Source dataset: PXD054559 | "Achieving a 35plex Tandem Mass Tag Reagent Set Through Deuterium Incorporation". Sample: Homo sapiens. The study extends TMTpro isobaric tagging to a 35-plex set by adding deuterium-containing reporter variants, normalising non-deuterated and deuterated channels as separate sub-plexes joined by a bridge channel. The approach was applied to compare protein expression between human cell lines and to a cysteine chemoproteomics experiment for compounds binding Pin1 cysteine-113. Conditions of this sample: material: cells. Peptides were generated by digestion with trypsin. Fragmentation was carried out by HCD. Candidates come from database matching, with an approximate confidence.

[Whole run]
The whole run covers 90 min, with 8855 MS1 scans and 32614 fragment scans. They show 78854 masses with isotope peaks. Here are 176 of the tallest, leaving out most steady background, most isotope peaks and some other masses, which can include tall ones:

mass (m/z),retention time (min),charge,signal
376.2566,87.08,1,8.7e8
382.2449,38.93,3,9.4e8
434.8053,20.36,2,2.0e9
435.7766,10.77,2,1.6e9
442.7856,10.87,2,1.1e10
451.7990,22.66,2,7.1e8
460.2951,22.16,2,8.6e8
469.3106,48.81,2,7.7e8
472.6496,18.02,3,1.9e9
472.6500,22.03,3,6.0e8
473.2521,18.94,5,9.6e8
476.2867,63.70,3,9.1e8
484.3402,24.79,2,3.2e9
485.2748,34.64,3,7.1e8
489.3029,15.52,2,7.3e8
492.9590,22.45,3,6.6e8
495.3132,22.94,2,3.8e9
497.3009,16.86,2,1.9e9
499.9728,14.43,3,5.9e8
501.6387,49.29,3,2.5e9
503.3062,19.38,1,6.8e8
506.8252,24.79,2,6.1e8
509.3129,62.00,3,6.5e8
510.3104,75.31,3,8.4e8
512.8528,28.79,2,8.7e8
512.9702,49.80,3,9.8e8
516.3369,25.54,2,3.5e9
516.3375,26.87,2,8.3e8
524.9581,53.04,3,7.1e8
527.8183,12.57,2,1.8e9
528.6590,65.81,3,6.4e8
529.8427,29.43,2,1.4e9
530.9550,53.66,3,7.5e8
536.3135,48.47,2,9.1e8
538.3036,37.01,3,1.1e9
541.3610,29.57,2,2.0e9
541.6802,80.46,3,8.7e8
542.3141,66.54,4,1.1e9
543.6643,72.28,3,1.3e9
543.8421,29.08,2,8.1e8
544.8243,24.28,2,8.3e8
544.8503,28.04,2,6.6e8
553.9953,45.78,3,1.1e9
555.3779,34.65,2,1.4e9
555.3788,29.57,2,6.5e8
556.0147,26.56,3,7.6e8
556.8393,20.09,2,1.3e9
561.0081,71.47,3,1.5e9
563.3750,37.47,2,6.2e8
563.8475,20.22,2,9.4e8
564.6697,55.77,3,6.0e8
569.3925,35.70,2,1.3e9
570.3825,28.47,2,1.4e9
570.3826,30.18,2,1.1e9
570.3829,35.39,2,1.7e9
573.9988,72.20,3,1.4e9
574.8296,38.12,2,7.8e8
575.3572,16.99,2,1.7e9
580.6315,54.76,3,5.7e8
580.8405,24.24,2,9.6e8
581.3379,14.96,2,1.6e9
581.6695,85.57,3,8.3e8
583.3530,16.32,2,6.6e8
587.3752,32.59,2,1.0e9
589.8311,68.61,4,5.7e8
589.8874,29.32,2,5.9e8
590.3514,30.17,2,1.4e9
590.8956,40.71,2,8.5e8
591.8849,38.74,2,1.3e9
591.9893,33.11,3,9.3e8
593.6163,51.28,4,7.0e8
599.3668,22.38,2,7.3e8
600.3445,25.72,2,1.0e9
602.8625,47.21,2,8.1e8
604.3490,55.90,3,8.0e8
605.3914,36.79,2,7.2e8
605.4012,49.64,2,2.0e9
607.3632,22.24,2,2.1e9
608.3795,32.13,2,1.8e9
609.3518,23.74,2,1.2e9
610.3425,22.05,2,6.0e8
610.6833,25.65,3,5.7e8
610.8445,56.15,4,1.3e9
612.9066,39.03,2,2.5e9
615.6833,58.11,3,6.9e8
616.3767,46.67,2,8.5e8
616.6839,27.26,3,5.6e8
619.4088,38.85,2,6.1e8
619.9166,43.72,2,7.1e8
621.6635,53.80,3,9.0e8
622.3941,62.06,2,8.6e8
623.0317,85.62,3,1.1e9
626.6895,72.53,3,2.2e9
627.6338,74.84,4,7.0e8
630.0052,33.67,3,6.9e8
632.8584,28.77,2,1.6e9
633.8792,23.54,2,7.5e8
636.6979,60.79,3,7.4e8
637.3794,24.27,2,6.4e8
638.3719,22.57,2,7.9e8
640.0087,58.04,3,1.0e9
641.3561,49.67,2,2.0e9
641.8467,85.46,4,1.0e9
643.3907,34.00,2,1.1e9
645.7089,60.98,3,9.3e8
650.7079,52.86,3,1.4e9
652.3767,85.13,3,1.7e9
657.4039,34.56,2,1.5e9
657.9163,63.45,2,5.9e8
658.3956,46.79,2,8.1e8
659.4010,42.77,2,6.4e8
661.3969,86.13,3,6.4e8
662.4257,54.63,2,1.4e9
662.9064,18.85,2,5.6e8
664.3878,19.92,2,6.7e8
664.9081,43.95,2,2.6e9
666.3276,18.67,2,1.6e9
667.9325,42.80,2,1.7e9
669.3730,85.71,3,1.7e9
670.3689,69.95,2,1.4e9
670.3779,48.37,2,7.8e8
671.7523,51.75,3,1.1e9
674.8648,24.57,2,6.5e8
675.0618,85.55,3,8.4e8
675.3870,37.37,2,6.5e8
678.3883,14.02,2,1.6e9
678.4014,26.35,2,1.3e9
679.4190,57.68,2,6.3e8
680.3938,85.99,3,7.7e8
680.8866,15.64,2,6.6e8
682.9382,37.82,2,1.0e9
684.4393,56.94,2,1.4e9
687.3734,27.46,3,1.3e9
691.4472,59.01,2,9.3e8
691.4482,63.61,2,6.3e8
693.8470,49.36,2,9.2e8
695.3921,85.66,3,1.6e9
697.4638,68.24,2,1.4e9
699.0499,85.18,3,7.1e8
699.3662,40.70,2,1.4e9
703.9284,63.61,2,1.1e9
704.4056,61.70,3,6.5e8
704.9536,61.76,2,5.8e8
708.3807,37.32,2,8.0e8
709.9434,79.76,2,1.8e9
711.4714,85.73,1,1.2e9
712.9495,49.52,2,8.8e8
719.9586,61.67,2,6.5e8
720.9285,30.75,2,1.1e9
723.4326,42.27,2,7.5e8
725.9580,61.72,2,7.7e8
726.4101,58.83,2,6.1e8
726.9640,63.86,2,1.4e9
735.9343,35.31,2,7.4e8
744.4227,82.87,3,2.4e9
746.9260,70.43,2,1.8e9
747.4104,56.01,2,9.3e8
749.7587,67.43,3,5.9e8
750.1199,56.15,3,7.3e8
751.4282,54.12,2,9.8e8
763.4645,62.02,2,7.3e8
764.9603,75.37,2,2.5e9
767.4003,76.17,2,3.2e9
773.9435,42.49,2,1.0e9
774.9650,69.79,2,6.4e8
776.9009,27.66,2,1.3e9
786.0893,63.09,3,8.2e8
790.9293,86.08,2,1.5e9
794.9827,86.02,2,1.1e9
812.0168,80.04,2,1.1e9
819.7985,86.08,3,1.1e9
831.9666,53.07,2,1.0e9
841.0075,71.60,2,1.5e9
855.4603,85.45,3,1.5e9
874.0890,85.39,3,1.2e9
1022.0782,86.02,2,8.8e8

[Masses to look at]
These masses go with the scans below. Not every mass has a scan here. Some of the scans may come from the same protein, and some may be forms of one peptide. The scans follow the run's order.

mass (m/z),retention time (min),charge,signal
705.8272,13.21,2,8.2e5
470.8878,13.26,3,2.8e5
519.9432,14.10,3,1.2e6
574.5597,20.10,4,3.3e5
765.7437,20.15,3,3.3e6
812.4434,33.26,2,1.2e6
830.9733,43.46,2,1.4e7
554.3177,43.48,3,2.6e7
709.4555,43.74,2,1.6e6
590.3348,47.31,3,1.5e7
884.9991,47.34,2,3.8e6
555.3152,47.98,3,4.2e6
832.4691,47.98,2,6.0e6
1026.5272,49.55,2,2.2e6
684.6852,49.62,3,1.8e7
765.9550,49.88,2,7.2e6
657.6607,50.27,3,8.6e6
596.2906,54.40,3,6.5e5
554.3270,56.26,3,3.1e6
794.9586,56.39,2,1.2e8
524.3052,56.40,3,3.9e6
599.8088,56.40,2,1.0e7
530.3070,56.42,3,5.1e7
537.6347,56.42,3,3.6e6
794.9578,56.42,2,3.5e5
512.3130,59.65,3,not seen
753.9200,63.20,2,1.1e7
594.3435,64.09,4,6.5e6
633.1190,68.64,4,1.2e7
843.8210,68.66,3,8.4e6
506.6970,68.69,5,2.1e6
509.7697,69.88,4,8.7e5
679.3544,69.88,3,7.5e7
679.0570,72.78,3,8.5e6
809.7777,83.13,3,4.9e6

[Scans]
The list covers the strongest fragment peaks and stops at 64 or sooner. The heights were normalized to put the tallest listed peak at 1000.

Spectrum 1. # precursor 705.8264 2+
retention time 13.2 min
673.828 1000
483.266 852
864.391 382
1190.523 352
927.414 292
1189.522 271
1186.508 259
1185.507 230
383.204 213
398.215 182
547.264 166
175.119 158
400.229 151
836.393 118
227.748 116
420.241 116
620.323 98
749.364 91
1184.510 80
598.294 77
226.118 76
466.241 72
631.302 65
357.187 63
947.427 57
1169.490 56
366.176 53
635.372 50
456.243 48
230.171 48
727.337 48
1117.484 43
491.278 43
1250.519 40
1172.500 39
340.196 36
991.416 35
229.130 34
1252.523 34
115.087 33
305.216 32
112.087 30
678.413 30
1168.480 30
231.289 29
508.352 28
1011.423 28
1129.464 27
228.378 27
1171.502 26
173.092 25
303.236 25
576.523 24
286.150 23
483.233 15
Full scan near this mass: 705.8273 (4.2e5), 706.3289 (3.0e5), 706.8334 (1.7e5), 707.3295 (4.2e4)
Candidate sequences:
* (tmtpro)-DAEEDM(ox)PQR (almost certain)
Protein: Mediator of DNA damage checkpoint protein 1 (MDC1, Q14676)
What each peak is: [(112.09, "imm(R-NH3)"), (175.12, "y1"), (286.15, "y2-NH3"), (305.22, "whole tag"), (383.20, "y3-NH3"), (400.23, "y3"), (420.24, "b1"), (483.27, "y4-CH4SO"), (491.28, "b2"), (547.26, "y4"), (598.29, "y5-CH4SO"), (620.32, "b3"), (673.83, "parent-CH4SO++"), (727.34, "y6-CH4SO"), (749.36, "b4"), (836.39, "a5"), (864.39, "b5"), (927.41, "y8-CH4SO"), (947.43, "b6-CH4SO"), (991.42, "y8"), (1011.42, "b6")]

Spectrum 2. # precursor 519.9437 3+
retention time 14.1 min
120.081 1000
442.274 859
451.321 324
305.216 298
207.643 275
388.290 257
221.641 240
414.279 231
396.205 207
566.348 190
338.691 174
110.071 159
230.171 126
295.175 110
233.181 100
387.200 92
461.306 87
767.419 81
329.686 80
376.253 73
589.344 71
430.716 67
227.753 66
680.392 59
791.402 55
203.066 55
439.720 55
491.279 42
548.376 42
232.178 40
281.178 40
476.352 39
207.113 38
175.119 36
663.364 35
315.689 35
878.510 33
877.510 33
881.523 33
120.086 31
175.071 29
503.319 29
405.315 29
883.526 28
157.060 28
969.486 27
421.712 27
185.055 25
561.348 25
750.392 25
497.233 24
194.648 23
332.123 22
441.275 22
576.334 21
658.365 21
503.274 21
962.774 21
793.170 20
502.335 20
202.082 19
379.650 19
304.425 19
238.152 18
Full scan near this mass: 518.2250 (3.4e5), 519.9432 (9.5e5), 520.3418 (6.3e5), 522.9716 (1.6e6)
Candidate sequences:
* (tmtpro)-HFSDSNDK(tmtpro) (almost certain)
Protein: Bis(5'-adenosyl)-triphosphatase ENPP4 (ENPP4, Q9Y6X5)
What each peak is: [(110.07, "imm(H)"), (120.08, "imm(F)"), (175.07, "internal SD-CO"), (185.06, "internal SD-H2O"), (202.08, "internal SN"), (203.07, "internal SD"), (221.64, "b1++"), (295.18, "b2++"), (305.22, "whole tag"), (329.69, "b3-H2O++"), (338.69, "b3++"), (387.20, "b4-H2O++"), (396.21, "b4++"), (414.28, "a1"), (430.72, "b5-H2O++"), (439.72, "b5++"), (442.27, "b1"), (451.32, "y1"), (561.35, "a2"), (566.35, "y2"), (589.34, "b2"), (658.37, "b3-H2O"), (663.36, "y3-NH3"), (680.39, "y3"), (750.39, "y4-NH3"), (767.42, "y4"), (791.40, "b4"), (969.49, "y6")]

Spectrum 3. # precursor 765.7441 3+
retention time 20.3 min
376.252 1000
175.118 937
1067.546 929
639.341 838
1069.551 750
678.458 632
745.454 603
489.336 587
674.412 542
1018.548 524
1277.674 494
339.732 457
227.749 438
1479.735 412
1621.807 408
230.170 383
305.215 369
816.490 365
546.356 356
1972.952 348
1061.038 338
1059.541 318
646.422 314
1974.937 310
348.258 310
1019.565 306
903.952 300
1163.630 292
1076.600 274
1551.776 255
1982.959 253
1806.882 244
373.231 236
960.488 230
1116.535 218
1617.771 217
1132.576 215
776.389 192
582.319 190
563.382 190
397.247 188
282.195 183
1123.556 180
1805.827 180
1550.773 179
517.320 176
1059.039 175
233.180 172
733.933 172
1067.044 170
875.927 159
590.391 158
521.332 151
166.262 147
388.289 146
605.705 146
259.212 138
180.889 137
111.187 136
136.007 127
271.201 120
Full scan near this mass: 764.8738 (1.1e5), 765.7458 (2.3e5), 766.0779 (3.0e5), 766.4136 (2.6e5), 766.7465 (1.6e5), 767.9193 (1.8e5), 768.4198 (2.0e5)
Candidate sequences:
* (tmtpro)-ALGQAASDNSGPEDAK(tmtpro)R (almost certain)
Protein: BOS complex subunit NOMO1 (NOMO1, Q15155) (or a close relative)
What each peak is: [(175.12, "y1"), (305.22, "whole tag"), (339.73, "y3++"), (348.26, "a1"), (376.25, "b1"), (397.25, "y4++"), (489.34, "b2"), (546.36, "b3"), (582.32, "y8++"), (590.39, "y2-NH3"), (639.34, "y9++"), (646.42, "a4"), (674.41, "b4"), (678.46, "y3"), (745.45, "b5"), (816.49, "b6"), (903.95, "y15++"), (960.49, "y16++"), (1018.55, "b8"), (1076.60, "y7"), (1163.63, "y8"), (1277.67, "y9"), (1479.74, "y11"), (1550.77, "y12"), (1551.78, "y12 iso1"), (1617.77, "b14"), (1621.81, "y13"), (1806.88, "y15")]

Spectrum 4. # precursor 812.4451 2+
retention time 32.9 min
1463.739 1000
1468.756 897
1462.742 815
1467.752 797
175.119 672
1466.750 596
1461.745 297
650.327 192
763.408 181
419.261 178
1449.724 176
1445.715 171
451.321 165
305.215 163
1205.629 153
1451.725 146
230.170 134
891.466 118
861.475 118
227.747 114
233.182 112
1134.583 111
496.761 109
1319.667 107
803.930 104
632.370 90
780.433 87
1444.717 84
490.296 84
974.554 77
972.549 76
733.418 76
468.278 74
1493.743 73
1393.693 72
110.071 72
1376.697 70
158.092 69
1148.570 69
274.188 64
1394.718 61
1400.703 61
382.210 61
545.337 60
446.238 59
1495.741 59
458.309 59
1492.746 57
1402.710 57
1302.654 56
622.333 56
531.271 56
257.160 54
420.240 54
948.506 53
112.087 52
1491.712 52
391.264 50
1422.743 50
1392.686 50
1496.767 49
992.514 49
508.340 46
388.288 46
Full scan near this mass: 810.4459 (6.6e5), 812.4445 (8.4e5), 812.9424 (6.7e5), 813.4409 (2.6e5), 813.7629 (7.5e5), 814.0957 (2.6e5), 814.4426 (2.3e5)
Candidate sequences:
* (tmtpro)-NAC(cam)LQTSSLAVR (almost certain)
Protein: SCY1-like protein 2 (SCYL2, Q6P3W7)
What each peak is: [(112.09, "imm(R-NH3)"), (158.09, "y1-NH3"), (175.12, "y1"), (257.16, "y2-NH3"), (274.19, "y2"), (305.22, "whole tag"), (391.26, "a1"), (419.26, "b1"), (458.31, "y4"), (490.30, "b2"), (545.34, "y5"), (622.33, "a3"), (632.37, "y6"), (650.33, "b3"), (733.42, "y7"), (763.41, "b4"), (803.93, "parent-NH3++"), (861.48, "y8"), (891.47, "b5"), (974.55, "y9"), (992.51, "b6"), (1134.58, "y10"), (1148.57, "b8-H2O"), (1205.63, "y11")]

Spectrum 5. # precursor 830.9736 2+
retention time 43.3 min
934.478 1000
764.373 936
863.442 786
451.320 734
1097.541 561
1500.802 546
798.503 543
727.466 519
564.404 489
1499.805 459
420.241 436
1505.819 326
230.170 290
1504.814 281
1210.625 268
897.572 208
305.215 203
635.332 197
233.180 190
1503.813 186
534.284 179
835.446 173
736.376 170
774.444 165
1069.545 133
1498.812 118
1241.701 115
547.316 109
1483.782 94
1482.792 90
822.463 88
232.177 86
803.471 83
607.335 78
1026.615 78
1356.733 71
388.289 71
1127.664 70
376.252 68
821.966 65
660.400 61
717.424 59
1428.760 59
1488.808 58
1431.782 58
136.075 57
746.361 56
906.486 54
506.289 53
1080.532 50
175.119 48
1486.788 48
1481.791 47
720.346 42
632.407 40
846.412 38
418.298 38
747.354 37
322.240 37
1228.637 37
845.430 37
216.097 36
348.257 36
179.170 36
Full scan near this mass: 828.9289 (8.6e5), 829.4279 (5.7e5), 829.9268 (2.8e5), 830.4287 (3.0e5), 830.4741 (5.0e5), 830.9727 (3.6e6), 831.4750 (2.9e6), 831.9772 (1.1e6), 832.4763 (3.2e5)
Candidate sequences:
* (tmtpro)-DNTEVAYLK(tmtpro) (almost certain)
Protein: Insulin-degrading enzyme (IDE, P14735)
What each peak is: [(136.08, "imm(Y)"), (216.10, "internal NT"), (305.22, "whole tag"), (420.24, "b1"), (451.32, "y1"), (506.29, "a2"), (534.28, "b2"), (564.40, "y2"), (607.34, "a3"), (635.33, "b3"), (727.47, "y3"), (736.38, "a4"), (746.36, "b4-H2O"), (747.35, "b4-NH3"), (764.37, "b4"), (798.50, "y4"), (821.97, "parent-H2O++"), (822.46, "parent-NH3++"), (835.45, "a5"), (845.43, "b5-H2O"), (846.41, "b5-NH3"), (863.44, "b5"), (897.57, "y5"), (906.49, "a6"), (934.48, "b6"), (1026.62, "y6"), (1069.55, "a7"), (1097.54, "b7"), (1127.66, "y7"), (1210.63, "b8"), (1241.70, "y8")]

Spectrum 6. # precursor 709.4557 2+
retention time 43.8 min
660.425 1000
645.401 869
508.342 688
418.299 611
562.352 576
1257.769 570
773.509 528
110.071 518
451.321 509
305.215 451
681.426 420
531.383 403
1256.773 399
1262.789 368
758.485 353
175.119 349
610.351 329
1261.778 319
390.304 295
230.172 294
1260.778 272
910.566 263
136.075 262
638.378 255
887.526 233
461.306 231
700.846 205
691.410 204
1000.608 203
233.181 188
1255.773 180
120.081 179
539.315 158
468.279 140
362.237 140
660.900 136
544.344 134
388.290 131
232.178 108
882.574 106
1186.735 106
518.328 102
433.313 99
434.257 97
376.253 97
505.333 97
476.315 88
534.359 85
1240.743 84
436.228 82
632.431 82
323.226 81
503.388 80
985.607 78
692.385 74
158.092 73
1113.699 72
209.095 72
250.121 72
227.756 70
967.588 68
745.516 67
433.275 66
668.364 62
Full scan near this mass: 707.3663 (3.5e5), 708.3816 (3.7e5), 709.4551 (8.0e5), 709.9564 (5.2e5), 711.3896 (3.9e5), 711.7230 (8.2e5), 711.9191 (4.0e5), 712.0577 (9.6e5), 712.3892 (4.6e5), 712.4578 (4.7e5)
Candidate sequences:
* (tmtpro)-LIEIHGK(tmtpro) (almost certain)
Protein: BOS complex subunit NOMO1 (NOMO1, Q15155) (or a close relative)
What each peak is: [(110.07, "imm(H)"), (305.22, "whole tag"), (390.30, "a1"), (418.30, "b1"), (433.31, "y1-H2O"), (451.32, "y1"), (503.39, "a2"), (508.34, "y2"), (531.38, "b2"), (632.43, "a3"), (645.40, "y3"), (660.43, "b3"), (745.52, "a4"), (758.49, "y4"), (773.51, "b4"), (882.57, "a5"), (887.53, "y5"), (910.57, "b5"), (967.59, "b6"), (1000.61, "y6")]

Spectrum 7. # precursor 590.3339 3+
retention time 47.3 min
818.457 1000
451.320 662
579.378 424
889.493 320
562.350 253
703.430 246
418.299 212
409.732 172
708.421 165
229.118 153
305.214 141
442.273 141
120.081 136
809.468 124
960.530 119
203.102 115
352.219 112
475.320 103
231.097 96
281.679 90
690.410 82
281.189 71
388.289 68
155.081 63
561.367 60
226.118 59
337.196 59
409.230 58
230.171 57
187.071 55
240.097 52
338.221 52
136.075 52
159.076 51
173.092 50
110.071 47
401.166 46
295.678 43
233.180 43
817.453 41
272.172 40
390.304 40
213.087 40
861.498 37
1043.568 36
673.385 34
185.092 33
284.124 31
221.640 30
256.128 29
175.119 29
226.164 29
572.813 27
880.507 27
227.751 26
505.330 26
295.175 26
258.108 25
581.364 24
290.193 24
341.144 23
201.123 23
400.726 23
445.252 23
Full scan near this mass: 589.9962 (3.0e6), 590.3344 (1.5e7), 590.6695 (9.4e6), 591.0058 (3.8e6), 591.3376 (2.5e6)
Candidate sequences:
* (tmtpro)-LGDIDAATEQK(tmtpro) (almost certain)
Protein: Oxysterol-binding protein-related protein 10 (OSBPL10, Q9BXB5)
What each peak is: [(155.08, "internal AT-H2O"), (159.08, "internal DA-CO"), (173.09, "internal AT"), (187.07, "internal DA"), (201.12, "internal DI-CO"), (203.10, "internal TE-CO"), (213.09, "internal TE-H2O"), (226.16, "y1++"), (229.12, "internal DI"), (231.10, "internal TE"), (240.10, "internal EQ-H2O"), (258.11, "internal EQ"), (281.68, "y2-NH3++"), (290.19, "y2++"), (305.21, "whole tag"), (390.30, "a1"), (401.17, "internal GDID"), (418.30, "b1"), (451.32, "y1"), (475.32, "b2"), (561.37, "y2-H2O"), (562.35, "a3"), (579.38, "y2"), (690.41, "y3-H2O"), (703.43, "b4"), (708.42, "y3"), (809.47, "y4"), (818.46, "b5"), (861.50, "a6"), (880.51, "y5"), (889.49, "b6"), (960.53, "b7"), (1043.57, "b8-H2O")]

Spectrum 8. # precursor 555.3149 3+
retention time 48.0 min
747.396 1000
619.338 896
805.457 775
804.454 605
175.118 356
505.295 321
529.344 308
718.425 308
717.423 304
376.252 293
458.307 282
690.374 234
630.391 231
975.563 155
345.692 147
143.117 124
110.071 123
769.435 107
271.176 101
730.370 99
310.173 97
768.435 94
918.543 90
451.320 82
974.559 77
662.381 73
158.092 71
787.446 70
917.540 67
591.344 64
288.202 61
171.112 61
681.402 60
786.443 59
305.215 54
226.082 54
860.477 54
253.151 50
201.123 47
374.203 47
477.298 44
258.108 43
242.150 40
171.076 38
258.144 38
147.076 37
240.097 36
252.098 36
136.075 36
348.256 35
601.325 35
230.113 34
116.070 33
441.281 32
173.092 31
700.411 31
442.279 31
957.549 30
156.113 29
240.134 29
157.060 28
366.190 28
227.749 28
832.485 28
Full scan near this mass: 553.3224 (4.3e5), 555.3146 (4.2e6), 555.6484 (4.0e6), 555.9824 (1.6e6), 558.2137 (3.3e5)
Candidate sequences:
* (tmtpro)-AENAGLSSTAGLLR (almost certain)
Protein: Transcription factor JunB (JUNB, P17275)
What each peak is: [(143.12, "internal GL-CO"), (158.09, "y1-NH3"), (171.11, "internal GL"), (173.09, "internal TA"), (175.12, "y1"), (201.12, "internal LS"), (230.11, "internal TAG"), (240.13, "internal GLS-H2O"), (242.15, "internal AGL"), (258.14, "internal GLS"), (271.18, "y2-NH3"), (288.20, "y2"), (305.22, "whole tag"), (348.26, "a1"), (376.25, "b1"), (441.28, "y4-NH3"), (458.31, "y4"), (477.30, "a2"), (505.30, "b2"), (529.34, "y5"), (591.34, "a3"), (601.33, "b3-H2O"), (619.34, "b3"), (630.39, "y6"), (662.38, "a4"), (690.37, "b4"), (717.42, "y7"), (730.37, "b5-NH3"), (747.40, "b5"), (786.44, "y8-H2O"), (804.45, "y8"), (832.49, "a6"), (860.48, "b6"), (917.54, "y9"), (974.56, "y10")]

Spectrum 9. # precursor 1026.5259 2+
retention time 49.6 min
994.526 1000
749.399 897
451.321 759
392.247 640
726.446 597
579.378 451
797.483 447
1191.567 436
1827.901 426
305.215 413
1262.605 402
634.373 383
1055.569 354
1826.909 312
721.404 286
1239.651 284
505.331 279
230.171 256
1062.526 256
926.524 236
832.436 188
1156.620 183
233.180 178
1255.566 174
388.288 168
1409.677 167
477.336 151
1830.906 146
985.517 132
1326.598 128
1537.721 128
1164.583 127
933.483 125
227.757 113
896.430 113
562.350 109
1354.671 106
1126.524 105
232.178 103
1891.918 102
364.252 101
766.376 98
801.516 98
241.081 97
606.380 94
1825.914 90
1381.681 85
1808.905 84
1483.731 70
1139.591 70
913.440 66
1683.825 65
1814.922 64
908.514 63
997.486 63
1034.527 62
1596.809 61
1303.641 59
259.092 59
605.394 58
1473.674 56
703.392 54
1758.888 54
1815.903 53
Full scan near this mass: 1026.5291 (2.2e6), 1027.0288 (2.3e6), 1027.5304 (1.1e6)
Candidate sequences:
* (tmtpro)-SIEDM(ox)TEEAFQK(tmtpro) (almost certain)
Protein: Insulin-degrading enzyme (IDE, P14735)
What each peak is: [(241.08, "internal EE-H2O"), (259.09, "internal EE"), (305.22, "whole tag"), (364.25, "a1"), (392.25, "b1"), (451.32, "y1"), (477.34, "a2"), (505.33, "b2"), (562.35, "y2-NH3"), (579.38, "y2"), (606.38, "a3"), (634.37, "b3"), (721.40, "a4"), (726.45, "y3"), (749.40, "b4"), (797.48, "y4"), (832.44, "b5-CH4SO"), (896.43, "b5"), (908.51, "y5-H2O"), (926.52, "y5"), (933.48, "b6-CH4SO"), (994.53, "parent-CH4SO++"), (997.49, "b6"), (1055.57, "y6"), (1062.53, "b7-CH4SO"), (1126.52, "b7"), (1139.59, "y7-NH3"), (1156.62, "y7"), (1191.57, "b8-CH4SO"), (1239.65, "y8-CH4SO"), (1255.57, "b8"), (1262.61, "b9-CH4SO"), (1303.64, "y8"), (1326.60, "b9"), (1409.68, "b10-CH4SO"), (1473.67, "b10"), (1483.73, "y10-CH4SO"), (1596.81, "y11-CH4SO")]

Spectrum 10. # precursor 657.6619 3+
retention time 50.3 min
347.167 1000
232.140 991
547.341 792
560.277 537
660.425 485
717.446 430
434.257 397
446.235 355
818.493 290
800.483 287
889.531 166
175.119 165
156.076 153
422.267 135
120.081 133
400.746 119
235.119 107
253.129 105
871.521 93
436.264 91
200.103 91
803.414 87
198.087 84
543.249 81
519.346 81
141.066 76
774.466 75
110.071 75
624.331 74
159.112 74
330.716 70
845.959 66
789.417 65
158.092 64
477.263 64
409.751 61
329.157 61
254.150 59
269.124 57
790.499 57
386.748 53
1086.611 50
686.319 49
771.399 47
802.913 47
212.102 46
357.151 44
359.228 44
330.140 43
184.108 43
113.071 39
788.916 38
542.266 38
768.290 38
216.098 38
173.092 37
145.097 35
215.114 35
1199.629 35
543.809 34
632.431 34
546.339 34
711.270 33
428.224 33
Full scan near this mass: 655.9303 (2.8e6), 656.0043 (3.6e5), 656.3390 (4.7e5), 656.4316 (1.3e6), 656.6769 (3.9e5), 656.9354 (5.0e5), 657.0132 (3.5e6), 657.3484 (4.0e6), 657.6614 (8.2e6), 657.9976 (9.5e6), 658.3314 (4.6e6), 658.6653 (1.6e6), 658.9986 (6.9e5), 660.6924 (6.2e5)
Candidate sequences:
* (tmtpro)-EILGTAQSVGC(triox)NVDGR (highly likely)
Protein: Large ribosomal subunit protein uL11 (RPL12, P30050)
What each peak is: [(145.10, "internal TA-CO"), (158.09, "y1-NH3"), (173.09, "internal TA"), (175.12, "y1"), (198.09, "internal QS-H2O"), (200.10, "internal AQ"), (215.11, "y2-NH3"), (216.10, "internal QS"), (232.14, "y2"), (329.16, "y3-H2O"), (330.14, "y3-NH3"), (347.17, "y3"), (428.22, "y4-H2O"), (434.26, "b1"), (446.24, "y4"), (519.35, "a2"), (542.27, "y5-H2O"), (543.25, "y5-NH3"), (547.34, "b2"), (560.28, "y5"), (632.43, "a3"), (660.43, "b3"), (711.27, "y6"), (717.45, "b4"), (768.29, "y7"), (790.50, "a5"), (800.48, "b5-H2O"), (818.49, "b5"), (871.52, "b6-H2O"), (889.53, "b6"), (1086.61, "b8-H2O")]

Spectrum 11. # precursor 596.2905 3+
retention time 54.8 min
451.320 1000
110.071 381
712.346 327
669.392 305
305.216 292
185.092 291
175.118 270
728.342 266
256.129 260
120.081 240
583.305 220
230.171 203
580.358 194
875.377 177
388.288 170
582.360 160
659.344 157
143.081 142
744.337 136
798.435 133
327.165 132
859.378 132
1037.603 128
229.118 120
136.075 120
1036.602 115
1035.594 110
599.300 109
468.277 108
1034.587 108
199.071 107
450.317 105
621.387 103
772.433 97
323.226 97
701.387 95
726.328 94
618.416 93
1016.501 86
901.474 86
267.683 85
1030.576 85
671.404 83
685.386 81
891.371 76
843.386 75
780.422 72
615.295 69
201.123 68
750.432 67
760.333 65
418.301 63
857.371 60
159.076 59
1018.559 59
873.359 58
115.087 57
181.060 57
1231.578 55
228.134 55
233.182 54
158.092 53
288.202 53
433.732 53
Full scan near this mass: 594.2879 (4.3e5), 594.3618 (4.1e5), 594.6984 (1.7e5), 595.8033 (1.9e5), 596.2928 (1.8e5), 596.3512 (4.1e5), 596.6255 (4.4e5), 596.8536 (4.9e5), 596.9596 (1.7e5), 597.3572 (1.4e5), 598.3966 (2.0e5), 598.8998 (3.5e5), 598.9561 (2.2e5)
Candidate sequences:
* (ac)-AAAAASASQDELNQLER (almost certain)
Protein: Proteasome adapter and scaffold protein ECM29 (ECPAS, Q5VYK3)
What each peak is: [(158.09, "y1-NH3"), (175.12, "y1"), (185.09, "b2"), (228.13, "a3"), (256.13, "b3"), (327.17, "b4"), (659.34, "y5"), (772.43, "y6"), (901.47, "y7"), (1016.50, "y8"), (1231.58, "y10")]

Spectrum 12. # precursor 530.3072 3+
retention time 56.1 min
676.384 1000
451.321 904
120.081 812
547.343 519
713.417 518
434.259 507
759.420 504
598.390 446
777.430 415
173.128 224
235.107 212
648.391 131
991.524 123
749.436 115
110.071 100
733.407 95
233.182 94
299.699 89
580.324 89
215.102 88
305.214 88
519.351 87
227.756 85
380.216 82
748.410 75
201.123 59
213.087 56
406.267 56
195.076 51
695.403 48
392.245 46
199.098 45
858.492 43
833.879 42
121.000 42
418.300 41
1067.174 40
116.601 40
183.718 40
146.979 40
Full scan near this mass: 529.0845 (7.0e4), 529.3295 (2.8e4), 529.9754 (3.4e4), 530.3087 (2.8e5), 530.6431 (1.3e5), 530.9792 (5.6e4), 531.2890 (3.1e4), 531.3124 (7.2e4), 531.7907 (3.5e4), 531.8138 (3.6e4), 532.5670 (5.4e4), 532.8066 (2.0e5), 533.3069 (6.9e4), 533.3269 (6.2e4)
Candidate sequences:
* (tmtpro)-ELETVDFK(tmtpro) (almost certain)
Protein: Serpin B5 (SERPINB5, P36952)
What each peak is: [(120.08, "imm(F)"), (173.13, "internal TV-CO"), (201.12, "internal TV"), (215.10, "internal VD"), (299.70, "y2++"), (305.21, "whole tag"), (406.27, "a1"), (434.26, "b1"), (451.32, "y1"), (519.35, "a2"), (547.34, "b2"), (598.39, "y2"), (648.39, "a3"), (676.38, "b3"), (695.40, "y3-H2O"), (713.42, "y3"), (749.44, "a4"), (759.42, "b4-H2O"), (777.43, "b4"), (858.49, "b5-H2O"), (991.52, "b6")]

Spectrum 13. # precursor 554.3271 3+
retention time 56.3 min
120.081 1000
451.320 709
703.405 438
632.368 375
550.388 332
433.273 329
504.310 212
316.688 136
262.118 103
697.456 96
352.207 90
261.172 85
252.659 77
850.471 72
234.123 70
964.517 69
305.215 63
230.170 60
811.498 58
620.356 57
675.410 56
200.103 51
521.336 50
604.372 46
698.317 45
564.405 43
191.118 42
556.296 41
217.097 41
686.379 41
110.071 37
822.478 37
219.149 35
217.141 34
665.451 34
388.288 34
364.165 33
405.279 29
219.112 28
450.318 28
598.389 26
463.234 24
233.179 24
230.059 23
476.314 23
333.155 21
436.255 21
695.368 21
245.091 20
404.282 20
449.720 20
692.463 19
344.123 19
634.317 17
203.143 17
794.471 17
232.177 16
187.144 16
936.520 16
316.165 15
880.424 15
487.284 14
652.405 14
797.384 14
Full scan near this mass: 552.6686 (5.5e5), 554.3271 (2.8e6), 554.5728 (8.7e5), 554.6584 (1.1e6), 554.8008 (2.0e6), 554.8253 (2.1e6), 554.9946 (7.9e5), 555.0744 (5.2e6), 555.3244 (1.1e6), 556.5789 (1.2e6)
Candidate sequences:
* (tmtpro)-QAQAFNFVK(tmtpro) (almost certain)
Protein: DNA-directed primase/polymerase protein (PRIMPOL, Q96LW4)
What each peak is: [(120.08, "imm(F)"), (191.12, "internal AF-CO"), (200.10, "internal AQ"), (219.11, "internal AF"), (234.12, "internal FN-CO"), (262.12, "internal FN"), (305.22, "whole tag"), (333.16, "internal AFN"), (405.28, "a1"), (433.27, "b1"), (451.32, "y1"), (476.31, "a2"), (487.28, "b2-NH3"), (504.31, "b2"), (550.39, "y2"), (604.37, "a3"), (632.37, "b3"), (675.41, "a4"), (686.38, "b4-NH3"), (697.46, "y3"), (703.41, "b4"), (794.47, "y4-NH3"), (811.50, "y4"), (822.48, "a5"), (850.47, "b5"), (936.52, "a6"), (964.52, "b6")]

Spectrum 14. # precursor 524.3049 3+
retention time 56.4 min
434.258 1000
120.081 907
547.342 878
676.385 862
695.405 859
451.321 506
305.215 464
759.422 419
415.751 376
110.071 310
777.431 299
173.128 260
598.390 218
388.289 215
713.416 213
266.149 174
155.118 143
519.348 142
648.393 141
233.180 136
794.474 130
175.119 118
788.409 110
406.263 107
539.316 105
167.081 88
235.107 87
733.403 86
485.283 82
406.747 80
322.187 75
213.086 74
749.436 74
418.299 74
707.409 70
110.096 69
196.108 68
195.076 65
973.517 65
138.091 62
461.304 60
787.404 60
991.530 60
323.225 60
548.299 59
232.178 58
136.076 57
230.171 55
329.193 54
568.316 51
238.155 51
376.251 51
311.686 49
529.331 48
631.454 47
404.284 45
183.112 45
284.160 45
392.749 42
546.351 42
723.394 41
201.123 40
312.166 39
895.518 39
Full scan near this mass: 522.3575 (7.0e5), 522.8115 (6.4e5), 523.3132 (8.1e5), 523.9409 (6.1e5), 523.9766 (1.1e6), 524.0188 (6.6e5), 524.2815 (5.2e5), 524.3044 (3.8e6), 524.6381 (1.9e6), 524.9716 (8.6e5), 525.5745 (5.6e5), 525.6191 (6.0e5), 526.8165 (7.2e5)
Against scan 12, this peptide measures about 18.01 Da lighter. Shared peaks include scan 12's b1, b2, b3, b4, y1 and y2. Shifted by that mass: that scan's b6 to 973.52, y3 to 695.41.
Candidate sequences:
* (tmtpro)-ELETVD(-h2o)FK(tmtpro) (highly likely)
Protein: Serpin B5 (SERPINB5, P36952)
What each peak is: [(120.08, "imm(F)"), (173.13, "internal TV-CO"), (183.11, "internal TV-H2O"), (201.12, "internal TV"), (305.22, "whole tag"), (406.26, "a1"), (434.26, "b1"), (451.32, "y1"), (519.35, "a2"), (529.33, "b2-H2O"), (547.34, "b2"), (598.39, "y2"), (648.39, "a3"), (676.39, "b3"), (695.41, "y3"), (749.44, "a4"), (759.42, "b4-H2O"), (777.43, "b4"), (794.47, "y4"), (895.52, "y5"), (973.52, "b6")]

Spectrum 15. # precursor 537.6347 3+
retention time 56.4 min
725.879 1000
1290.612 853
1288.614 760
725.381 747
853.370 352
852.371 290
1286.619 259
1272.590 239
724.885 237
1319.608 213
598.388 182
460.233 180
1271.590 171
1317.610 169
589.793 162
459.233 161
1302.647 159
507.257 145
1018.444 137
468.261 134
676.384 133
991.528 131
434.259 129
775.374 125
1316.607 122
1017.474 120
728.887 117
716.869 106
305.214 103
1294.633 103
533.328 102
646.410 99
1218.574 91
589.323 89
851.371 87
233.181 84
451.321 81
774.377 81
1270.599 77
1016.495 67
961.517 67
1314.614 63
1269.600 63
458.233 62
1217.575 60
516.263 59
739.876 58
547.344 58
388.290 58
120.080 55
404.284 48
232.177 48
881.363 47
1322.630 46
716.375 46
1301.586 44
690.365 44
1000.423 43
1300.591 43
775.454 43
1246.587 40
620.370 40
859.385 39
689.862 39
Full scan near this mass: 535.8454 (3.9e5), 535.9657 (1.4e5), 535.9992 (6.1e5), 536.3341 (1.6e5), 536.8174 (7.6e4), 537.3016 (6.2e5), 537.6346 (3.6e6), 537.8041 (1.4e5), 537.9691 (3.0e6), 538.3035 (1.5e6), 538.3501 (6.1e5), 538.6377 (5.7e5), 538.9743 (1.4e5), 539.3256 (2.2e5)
Candidate sequences:
* (tmtpro)-ELETVDFK(tmtpro) with a sodium ion in place of a proton (+21.982 Da) (unlocalised) (about even)
Protein: Serpin B5 (SERPINB5, P36952), if the peptide is right
What each peak is: [(120.08, "imm(F)"), (305.21, "whole tag"), (434.26, "b1"), (451.32, "y1"), (468.26, "y5++"), (547.34, "b2"), (589.32, "y7++"), (598.39, "y2"), (676.38, "b3")]

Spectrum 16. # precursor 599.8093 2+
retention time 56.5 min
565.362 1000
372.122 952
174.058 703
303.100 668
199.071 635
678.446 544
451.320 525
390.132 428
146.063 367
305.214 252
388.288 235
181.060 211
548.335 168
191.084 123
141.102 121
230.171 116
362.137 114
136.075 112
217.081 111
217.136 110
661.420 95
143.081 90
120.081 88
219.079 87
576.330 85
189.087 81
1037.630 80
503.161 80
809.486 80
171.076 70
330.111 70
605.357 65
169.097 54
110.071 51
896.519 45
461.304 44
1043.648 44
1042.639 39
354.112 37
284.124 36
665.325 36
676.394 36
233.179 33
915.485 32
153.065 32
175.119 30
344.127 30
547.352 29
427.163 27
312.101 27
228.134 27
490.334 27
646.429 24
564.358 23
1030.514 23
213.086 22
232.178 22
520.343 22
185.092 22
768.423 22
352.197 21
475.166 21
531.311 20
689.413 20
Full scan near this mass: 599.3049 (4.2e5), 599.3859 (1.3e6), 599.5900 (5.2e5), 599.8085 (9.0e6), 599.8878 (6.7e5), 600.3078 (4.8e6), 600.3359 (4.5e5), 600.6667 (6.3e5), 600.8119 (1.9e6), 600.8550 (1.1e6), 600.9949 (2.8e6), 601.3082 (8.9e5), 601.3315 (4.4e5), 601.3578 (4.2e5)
Candidate sequences:
* (ac)-MESMLNK(tmtpro) (almost certain)
Protein: SCY1-like protein 2 (SCYL2, Q6P3W7) (or a close relative)
What each peak is: [(146.06, "a1"), (174.06, "b1"), (189.09, "internal ES-CO"), (191.08, "internal SM-CO"), (199.07, "internal ES-H2O"), (217.08, "internal ES"), (219.08, "internal SM"), (228.13, "internal LN"), (303.10, "b2"), (305.21, "whole tag"), (362.14, "a3"), (372.12, "b3-H2O"), (390.13, "b3"), (451.32, "y1"), (503.16, "b4-H2O"), (547.35, "y2-H2O"), (548.34, "y2-NH3"), (565.36, "y2"), (661.42, "y3-NH3"), (678.45, "y3"), (809.49, "y4"), (896.52, "y5")]

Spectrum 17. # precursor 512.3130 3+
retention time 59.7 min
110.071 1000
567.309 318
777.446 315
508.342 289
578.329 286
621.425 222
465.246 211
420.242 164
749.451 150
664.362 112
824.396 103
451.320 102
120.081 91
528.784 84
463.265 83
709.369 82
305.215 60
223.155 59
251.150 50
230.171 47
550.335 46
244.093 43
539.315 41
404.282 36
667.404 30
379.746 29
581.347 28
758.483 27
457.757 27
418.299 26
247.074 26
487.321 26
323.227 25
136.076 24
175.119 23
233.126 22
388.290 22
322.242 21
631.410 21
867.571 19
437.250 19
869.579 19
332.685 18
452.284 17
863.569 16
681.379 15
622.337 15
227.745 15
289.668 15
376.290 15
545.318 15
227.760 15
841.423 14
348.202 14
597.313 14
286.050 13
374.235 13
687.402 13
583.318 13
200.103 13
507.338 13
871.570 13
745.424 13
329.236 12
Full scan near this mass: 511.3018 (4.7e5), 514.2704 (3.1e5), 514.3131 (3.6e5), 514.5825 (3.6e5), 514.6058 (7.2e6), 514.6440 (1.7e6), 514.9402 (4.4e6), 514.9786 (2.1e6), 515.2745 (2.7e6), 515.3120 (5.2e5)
Candidate sequences:
* (tmtpro)-DFPLHLGK(tmtpro) (almost certain)
Protein: Mediator of DNA damage checkpoint protein 1 (MDC1, Q14676)
What each peak is: [(110.07, "imm(H)"), (120.08, "imm(F)"), (223.16, "internal LH-CO"), (251.15, "internal LH"), (305.22, "whole tag"), (348.20, "internal PLH"), (379.75, "y4++"), (420.24, "b1"), (451.32, "y1"), (457.76, "b5++"), (508.34, "y2"), (539.32, "a2"), (567.31, "b2"), (621.43, "y3"), (664.36, "b3"), (749.45, "a4"), (758.48, "y4"), (777.45, "b4"), (871.57, "y5")]

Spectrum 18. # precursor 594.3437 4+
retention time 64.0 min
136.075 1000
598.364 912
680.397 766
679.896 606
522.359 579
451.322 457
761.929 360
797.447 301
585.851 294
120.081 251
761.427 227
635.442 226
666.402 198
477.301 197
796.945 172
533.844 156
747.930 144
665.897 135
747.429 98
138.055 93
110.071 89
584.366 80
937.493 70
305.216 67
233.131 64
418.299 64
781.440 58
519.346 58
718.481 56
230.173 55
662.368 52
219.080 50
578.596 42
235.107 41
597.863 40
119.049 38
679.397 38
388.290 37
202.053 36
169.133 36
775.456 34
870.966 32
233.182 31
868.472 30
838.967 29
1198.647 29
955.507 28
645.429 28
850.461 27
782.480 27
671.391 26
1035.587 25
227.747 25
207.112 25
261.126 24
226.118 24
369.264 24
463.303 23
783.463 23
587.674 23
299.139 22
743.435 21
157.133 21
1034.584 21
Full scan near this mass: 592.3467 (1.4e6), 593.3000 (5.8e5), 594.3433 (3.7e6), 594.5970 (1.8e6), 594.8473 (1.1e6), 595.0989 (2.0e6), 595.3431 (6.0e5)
Candidate sequences:
* (tmtpro)-K(tmtpro)SEIEYYAM(ox)LAK(tmtpro) (almost certain)
Protein: Large ribosomal subunit protein eL30 (RPL30, P62888)
What each peak is: [(136.08, "imm(Y)"), (207.11, "internal YA-CO"), (219.08, "internal AM(ox)"), (233.13, "internal M(ox)L-CO"), (235.11, "internal YA"), (261.13, "internal M(ox)L"), (305.22, "whole tag"), (369.26, "b1++"), (451.32, "y1"), (477.30, "b3++"), (522.36, "y2"), (533.84, "b4++"), (598.36, "b5++"), (635.44, "y3"), (679.90, "b6++"), (680.40, "b6++ iso1"), (718.48, "y4-CH4SO"), (761.43, "b7++"), (761.93, "b7++ iso1"), (782.48, "y4"), (796.95, "b8++"), (797.45, "b8++ iso1")]

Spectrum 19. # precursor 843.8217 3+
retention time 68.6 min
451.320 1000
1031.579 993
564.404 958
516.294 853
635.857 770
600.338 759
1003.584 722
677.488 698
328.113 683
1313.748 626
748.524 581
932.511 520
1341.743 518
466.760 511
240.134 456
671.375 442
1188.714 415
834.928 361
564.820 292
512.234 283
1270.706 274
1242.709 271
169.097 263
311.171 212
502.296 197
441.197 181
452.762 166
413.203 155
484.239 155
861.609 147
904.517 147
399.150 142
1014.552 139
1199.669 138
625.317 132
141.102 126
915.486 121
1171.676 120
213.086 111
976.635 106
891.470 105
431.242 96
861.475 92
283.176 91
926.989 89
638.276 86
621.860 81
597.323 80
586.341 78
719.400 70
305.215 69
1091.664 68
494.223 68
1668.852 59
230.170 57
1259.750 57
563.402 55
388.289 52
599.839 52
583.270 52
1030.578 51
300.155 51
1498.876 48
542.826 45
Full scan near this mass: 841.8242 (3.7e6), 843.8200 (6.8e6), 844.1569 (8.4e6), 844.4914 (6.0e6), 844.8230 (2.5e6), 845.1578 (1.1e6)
Candidate sequences:
* (tmtpro)-REEAAAVPAAAPDDLALLK(tmtpro) (almost certain)
Protein: Protein LYRIC (MTDH, Q86UE4)
What each peak is: [(141.10, "internal PA-CO"), (169.10, "internal PA"), (213.09, "internal PD"), (240.13, "internal PAA"), (300.16, "internal DLA"), (305.22, "whole tag"), (311.17, "internal PAAA"), (328.11, "internal PDD"), (399.15, "internal APDD"), (431.24, "b5++"), (441.20, "internal PDDL"), (451.32, "y1"), (466.76, "b6++"), (512.23, "internal PDDLA"), (516.29, "b7++"), (564.40, "y2"), (564.82, "b8++"), (600.34, "b9++"), (625.32, "internal PDDLAL"), (635.86, "b10++"), (671.38, "b11++"), (677.49, "y3"), (719.40, "b3"), (748.52, "y4"), (834.93, "b14++"), (861.48, "b5"), (861.61, "y5"), (891.47, "b15++"), (904.52, "a6"), (915.49, "b6-NH3"), (926.99, "b16++"), (932.51, "b6"), (976.64, "y6"), (1003.58, "a7"), (1014.55, "b7-NH3"), (1031.58, "b7"), (1091.66, "y7"), (1171.68, "a9"), (1188.71, "y8"), (1199.67, "b9"), (1242.71, "a10"), (1259.75, "y9"), (1270.71, "b10"), (1313.75, "a11"), (1341.74, "b11"), (1498.88, "y12"), (1668.85, "b14")]

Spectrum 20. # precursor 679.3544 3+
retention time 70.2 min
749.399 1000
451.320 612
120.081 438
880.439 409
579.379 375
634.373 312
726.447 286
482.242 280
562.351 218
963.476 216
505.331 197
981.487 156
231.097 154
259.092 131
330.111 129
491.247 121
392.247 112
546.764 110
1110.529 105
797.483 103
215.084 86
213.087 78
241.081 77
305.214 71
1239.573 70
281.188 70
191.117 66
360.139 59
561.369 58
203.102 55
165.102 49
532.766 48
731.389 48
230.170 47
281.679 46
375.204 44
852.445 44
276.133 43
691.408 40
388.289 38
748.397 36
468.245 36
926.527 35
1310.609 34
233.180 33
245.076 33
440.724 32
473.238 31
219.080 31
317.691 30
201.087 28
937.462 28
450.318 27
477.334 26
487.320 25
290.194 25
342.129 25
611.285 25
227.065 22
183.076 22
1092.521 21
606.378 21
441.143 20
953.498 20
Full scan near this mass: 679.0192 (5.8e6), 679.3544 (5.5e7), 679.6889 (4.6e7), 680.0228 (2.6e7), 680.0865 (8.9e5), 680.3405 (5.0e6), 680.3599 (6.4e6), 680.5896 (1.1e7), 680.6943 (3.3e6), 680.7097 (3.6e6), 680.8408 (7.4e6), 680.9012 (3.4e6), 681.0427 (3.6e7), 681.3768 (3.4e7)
Relative to scan 9, this peptide measures about 16.00 Da lighter. Recurring here: scan 9's b2, b3, b4, y1, y2, y3, y4 and y5. Shifted by that mass: that scan's b5 to 880.44, b6 to 981.49, b7 to 1110.53, b8 to 1239.57, b9 to 1310.61.
Candidate sequences:
* (tmtpro)-SIEDMTEEAFQK(tmtpro) (almost certain)
Protein: Insulin-degrading enzyme (IDE, P14735)
What each peak is: [(120.08, "imm(F)"), (183.08, "internal EA-H2O"), (201.09, "internal EA"), (203.10, "internal TE-CO"), (213.09, "internal TE-H2O"), (227.07, "internal ED-H2O"), (231.10, "internal TE"), (241.08, "internal EE-H2O"), (245.08, "internal ED"), (259.09, "internal EE"), (276.13, "internal FQ"), (281.68, "y2-NH3++"), (290.19, "y2++"), (305.21, "whole tag"), (342.13, "internal TEE-H2O"), (360.14, "internal TEE"), (392.25, "b1"), (451.32, "y1"), (477.33, "a2"), (487.32, "b2-H2O"), (505.33, "b2"), (561.37, "y2-H2O"), (562.35, "y2-NH3"), (579.38, "y2"), (606.38, "a3"), (634.37, "b3"), (726.45, "y3"), (731.39, "b4-H2O"), (749.40, "b4"), (797.48, "y4"), (852.45, "a5"), (880.44, "b5"), (926.53, "y5"), (953.50, "a6"), (963.48, "b6-H2O"), (981.49, "b6"), (1092.52, "b7-H2O"), (1110.53, "b7"), (1239.57, "b8"), (1310.61, "b9")]

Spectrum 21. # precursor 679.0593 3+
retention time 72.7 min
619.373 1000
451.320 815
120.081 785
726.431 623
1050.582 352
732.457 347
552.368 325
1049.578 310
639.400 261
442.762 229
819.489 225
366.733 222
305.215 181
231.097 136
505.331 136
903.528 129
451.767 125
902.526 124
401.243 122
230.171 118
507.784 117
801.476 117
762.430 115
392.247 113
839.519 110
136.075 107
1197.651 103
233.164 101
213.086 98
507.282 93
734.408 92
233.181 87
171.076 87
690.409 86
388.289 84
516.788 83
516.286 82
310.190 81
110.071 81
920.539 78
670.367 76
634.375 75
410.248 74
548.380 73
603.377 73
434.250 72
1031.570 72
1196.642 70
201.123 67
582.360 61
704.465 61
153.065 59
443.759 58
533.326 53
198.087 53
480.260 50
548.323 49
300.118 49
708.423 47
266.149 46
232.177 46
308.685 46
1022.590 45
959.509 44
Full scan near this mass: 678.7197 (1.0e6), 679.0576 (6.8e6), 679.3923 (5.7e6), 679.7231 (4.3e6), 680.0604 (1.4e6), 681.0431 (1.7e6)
Candidate sequences:
* (tmtpro)-SLNLSTEFISSTK(tmtpro) (almost certain)
Protein: Serpin B5 (SERPINB5, P36952)
What each peak is: [(120.08, "imm(F)"), (201.12, "internal LS"), (213.09, "internal TE-H2O"), (231.10, "internal TE"), (305.22, "whole tag"), (392.25, "b1"), (451.32, "y1"), (505.33, "b2"), (552.37, "y2"), (619.37, "b3"), (639.40, "y3"), (704.47, "a4"), (708.42, "y4-H2O"), (726.43, "y4"), (732.46, "b4"), (801.48, "b5-H2O"), (819.49, "b5"), (839.52, "y5"), (902.53, "b6-H2O"), (903.53, "b6-H2O iso1"), (920.54, "b6"), (1031.57, "b7-H2O"), (1049.58, "b7"), (1050.58, "b7 iso1"), (1196.64, "b8"), (1197.65, "b8 iso1")]

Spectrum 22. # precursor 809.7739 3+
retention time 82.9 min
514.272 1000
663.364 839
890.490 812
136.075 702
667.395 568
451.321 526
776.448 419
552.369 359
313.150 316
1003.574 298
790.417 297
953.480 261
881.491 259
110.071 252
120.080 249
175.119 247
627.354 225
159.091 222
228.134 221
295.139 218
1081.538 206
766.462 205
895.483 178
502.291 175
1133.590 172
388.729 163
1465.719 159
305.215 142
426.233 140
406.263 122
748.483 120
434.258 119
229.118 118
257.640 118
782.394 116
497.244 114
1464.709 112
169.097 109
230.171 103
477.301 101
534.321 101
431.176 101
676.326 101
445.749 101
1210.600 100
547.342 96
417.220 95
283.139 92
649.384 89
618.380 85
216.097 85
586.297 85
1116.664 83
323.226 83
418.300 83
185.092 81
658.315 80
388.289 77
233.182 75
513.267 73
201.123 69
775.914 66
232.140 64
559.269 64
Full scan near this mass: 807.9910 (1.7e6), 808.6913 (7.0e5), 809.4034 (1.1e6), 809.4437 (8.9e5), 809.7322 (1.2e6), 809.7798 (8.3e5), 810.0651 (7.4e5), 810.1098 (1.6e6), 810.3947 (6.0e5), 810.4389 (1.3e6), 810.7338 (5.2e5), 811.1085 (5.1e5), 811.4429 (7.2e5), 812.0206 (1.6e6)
Candidate sequences:
* (tmtpro)-TAGELNLLDSDLDVDTK(tmtpro) (almost certain)
Protein: Synaptojanin-2 (SYNJ2, O15056)
What each peak is: [(305.22, "whole tag"), (406.26, "b1"), (431.18, "internal LDSD"), (451.32, "y1"), (477.30, "b2"), (534.32, "b3"), (552.37, "y2"), (649.38, "y3-H2O"), (663.36, "b4"), (667.40, "y3"), (766.46, "y4"), (776.45, "b5"), (881.49, "y5"), (890.49, "b6"), (1003.57, "b7"), (1116.66, "b8")]

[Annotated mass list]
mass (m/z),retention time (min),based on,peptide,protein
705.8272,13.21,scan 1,(tmtpro)-DAEEDM(ox)PQR,MDC1
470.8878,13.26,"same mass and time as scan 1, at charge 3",(tmtpro)-DAEEDM(ox)PQR,MDC1
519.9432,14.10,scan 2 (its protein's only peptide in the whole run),(tmtpro)-HFSDSNDK(tmtpro),ENPP4 (rests on one peptide)
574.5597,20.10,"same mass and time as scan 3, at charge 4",(tmtpro)-ALGQAASDNSGPEDAK(tmtpro)R,NOMO1 (or a close relative)
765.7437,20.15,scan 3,(tmtpro)-ALGQAASDNSGPEDAK(tmtpro)R,NOMO1 (or a close relative)
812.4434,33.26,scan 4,(tmtpro)-NAC(cam)LQTSSLAVR,SCYL2
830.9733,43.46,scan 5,(tmtpro)-DNTEVAYLK(tmtpro),IDE
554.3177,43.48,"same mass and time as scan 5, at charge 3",(tmtpro)-DNTEVAYLK(tmtpro),IDE
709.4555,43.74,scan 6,(tmtpro)-LIEIHGK(tmtpro),NOMO1 (or a close relative)
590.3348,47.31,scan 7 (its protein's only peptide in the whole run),(tmtpro)-LGDIDAATEQK(tmtpro),OSBPL10 (rests on one peptide)
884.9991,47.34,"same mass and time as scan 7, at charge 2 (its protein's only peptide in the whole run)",(tmtpro)-LGDIDAATEQK(tmtpro),OSBPL10 (rests on one peptide)
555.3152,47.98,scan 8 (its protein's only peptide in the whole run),(tmtpro)-AENAGLSSTAGLLR,JUNB (rests on one peptide)
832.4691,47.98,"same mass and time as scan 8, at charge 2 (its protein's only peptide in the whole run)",(tmtpro)-AENAGLSSTAGLLR,JUNB (rests on one peptide)
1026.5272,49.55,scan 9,(tmtpro)-SIEDM(ox)TEEAFQK(tmtpro),IDE
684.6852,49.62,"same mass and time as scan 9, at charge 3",(tmtpro)-SIEDM(ox)TEEAFQK(tmtpro),IDE
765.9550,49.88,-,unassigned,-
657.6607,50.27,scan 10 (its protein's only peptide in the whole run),(tmtpro)-EILGTAQSVGC(triox)NVDGR,RPL12 (rests on one peptide)
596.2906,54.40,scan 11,(ac)-AAAAASASQDELNQLER,ECPAS
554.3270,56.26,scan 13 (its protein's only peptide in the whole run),(tmtpro)-QAQAFNFVK(tmtpro),PRIMPOL (rests on one peptide)
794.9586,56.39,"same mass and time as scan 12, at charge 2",(tmtpro)-ELETVDFK(tmtpro),SERPINB5
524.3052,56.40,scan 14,(tmtpro)-ELETVD(-h2o)FK(tmtpro),SERPINB5
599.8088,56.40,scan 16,(ac)-MESMLNK(tmtpro),SCYL2 (or a close relative)
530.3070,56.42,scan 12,(tmtpro)-ELETVDFK(tmtpro),SERPINB5
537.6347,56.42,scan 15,"(tmtpro)-ELETVDFK(tmtpro) and a sodium ion in place of a proton (+21.982 Da), position not fixed by the fragments (only a guess)","SERPINB5, if the peptide is right"
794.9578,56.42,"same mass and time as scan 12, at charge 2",(tmtpro)-ELETVDFK(tmtpro),SERPINB5
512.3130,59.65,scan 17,(tmtpro)-DFPLHLGK(tmtpro),MDC1
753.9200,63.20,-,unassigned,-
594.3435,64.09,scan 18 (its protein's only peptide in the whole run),(tmtpro)-K(tmtpro)SEIEYYAM(ox)LAK(tmtpro),RPL30 (rests on one peptide)
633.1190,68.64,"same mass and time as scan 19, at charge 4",(tmtpro)-REEAAAVPAAAPDDLALLK(tmtpro),MTDH
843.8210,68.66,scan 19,(tmtpro)-REEAAAVPAAAPDDLALLK(tmtpro),MTDH
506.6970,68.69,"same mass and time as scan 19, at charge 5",(tmtpro)-REEAAAVPAAAPDDLALLK(tmtpro),MTDH
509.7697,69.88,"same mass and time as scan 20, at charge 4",(tmtpro)-SIEDMTEEAFQK(tmtpro),IDE
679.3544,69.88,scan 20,(tmtpro)-SIEDMTEEAFQK(tmtpro),IDE
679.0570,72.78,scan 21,(tmtpro)-SLNLSTEFISSTK(tmtpro),SERPINB5
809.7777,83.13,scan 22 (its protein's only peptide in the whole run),(tmtpro)-TAGELNLLDSDLDVDTK(tmtpro),SYNJ2 (rests on one peptide)

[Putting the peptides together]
- Scans 1 and 17: 2 peptides of Mediator of DNA damage checkpoint protein 1 (MDC1, Q14676). These scans cover residues 46-53 and 430-438 of its 2089 residues.
- Scans 3 and 6: 2 peptides of BOS complex subunit NOMO1 (NOMO1, Q15155). These scans cover residues 792-798 and 1196-1212 of its 1222 residues. Each could also come from a close relative.
- Scans 4 and 16: 2 peptides of SCY1-like protein 2 (SCYL2, Q6P3W7). These scans cover residues 1-7 and 494-505 of its 929 residues. 1 of the peptides could also come from a close relative.
- Scans 5, 9 and 20: 2 peptides of Insulin-degrading enzyme (IDE, P14735). These scans cover residues 873-884 and 921-929 of its 1019 residues.
- Scans 12, 14 and 21: 2 peptides of Serpin B5 (SERPINB5, P36952). These scans cover residues 97-109 and 115-122 of its 375 residues. Scan 15 may belong here too.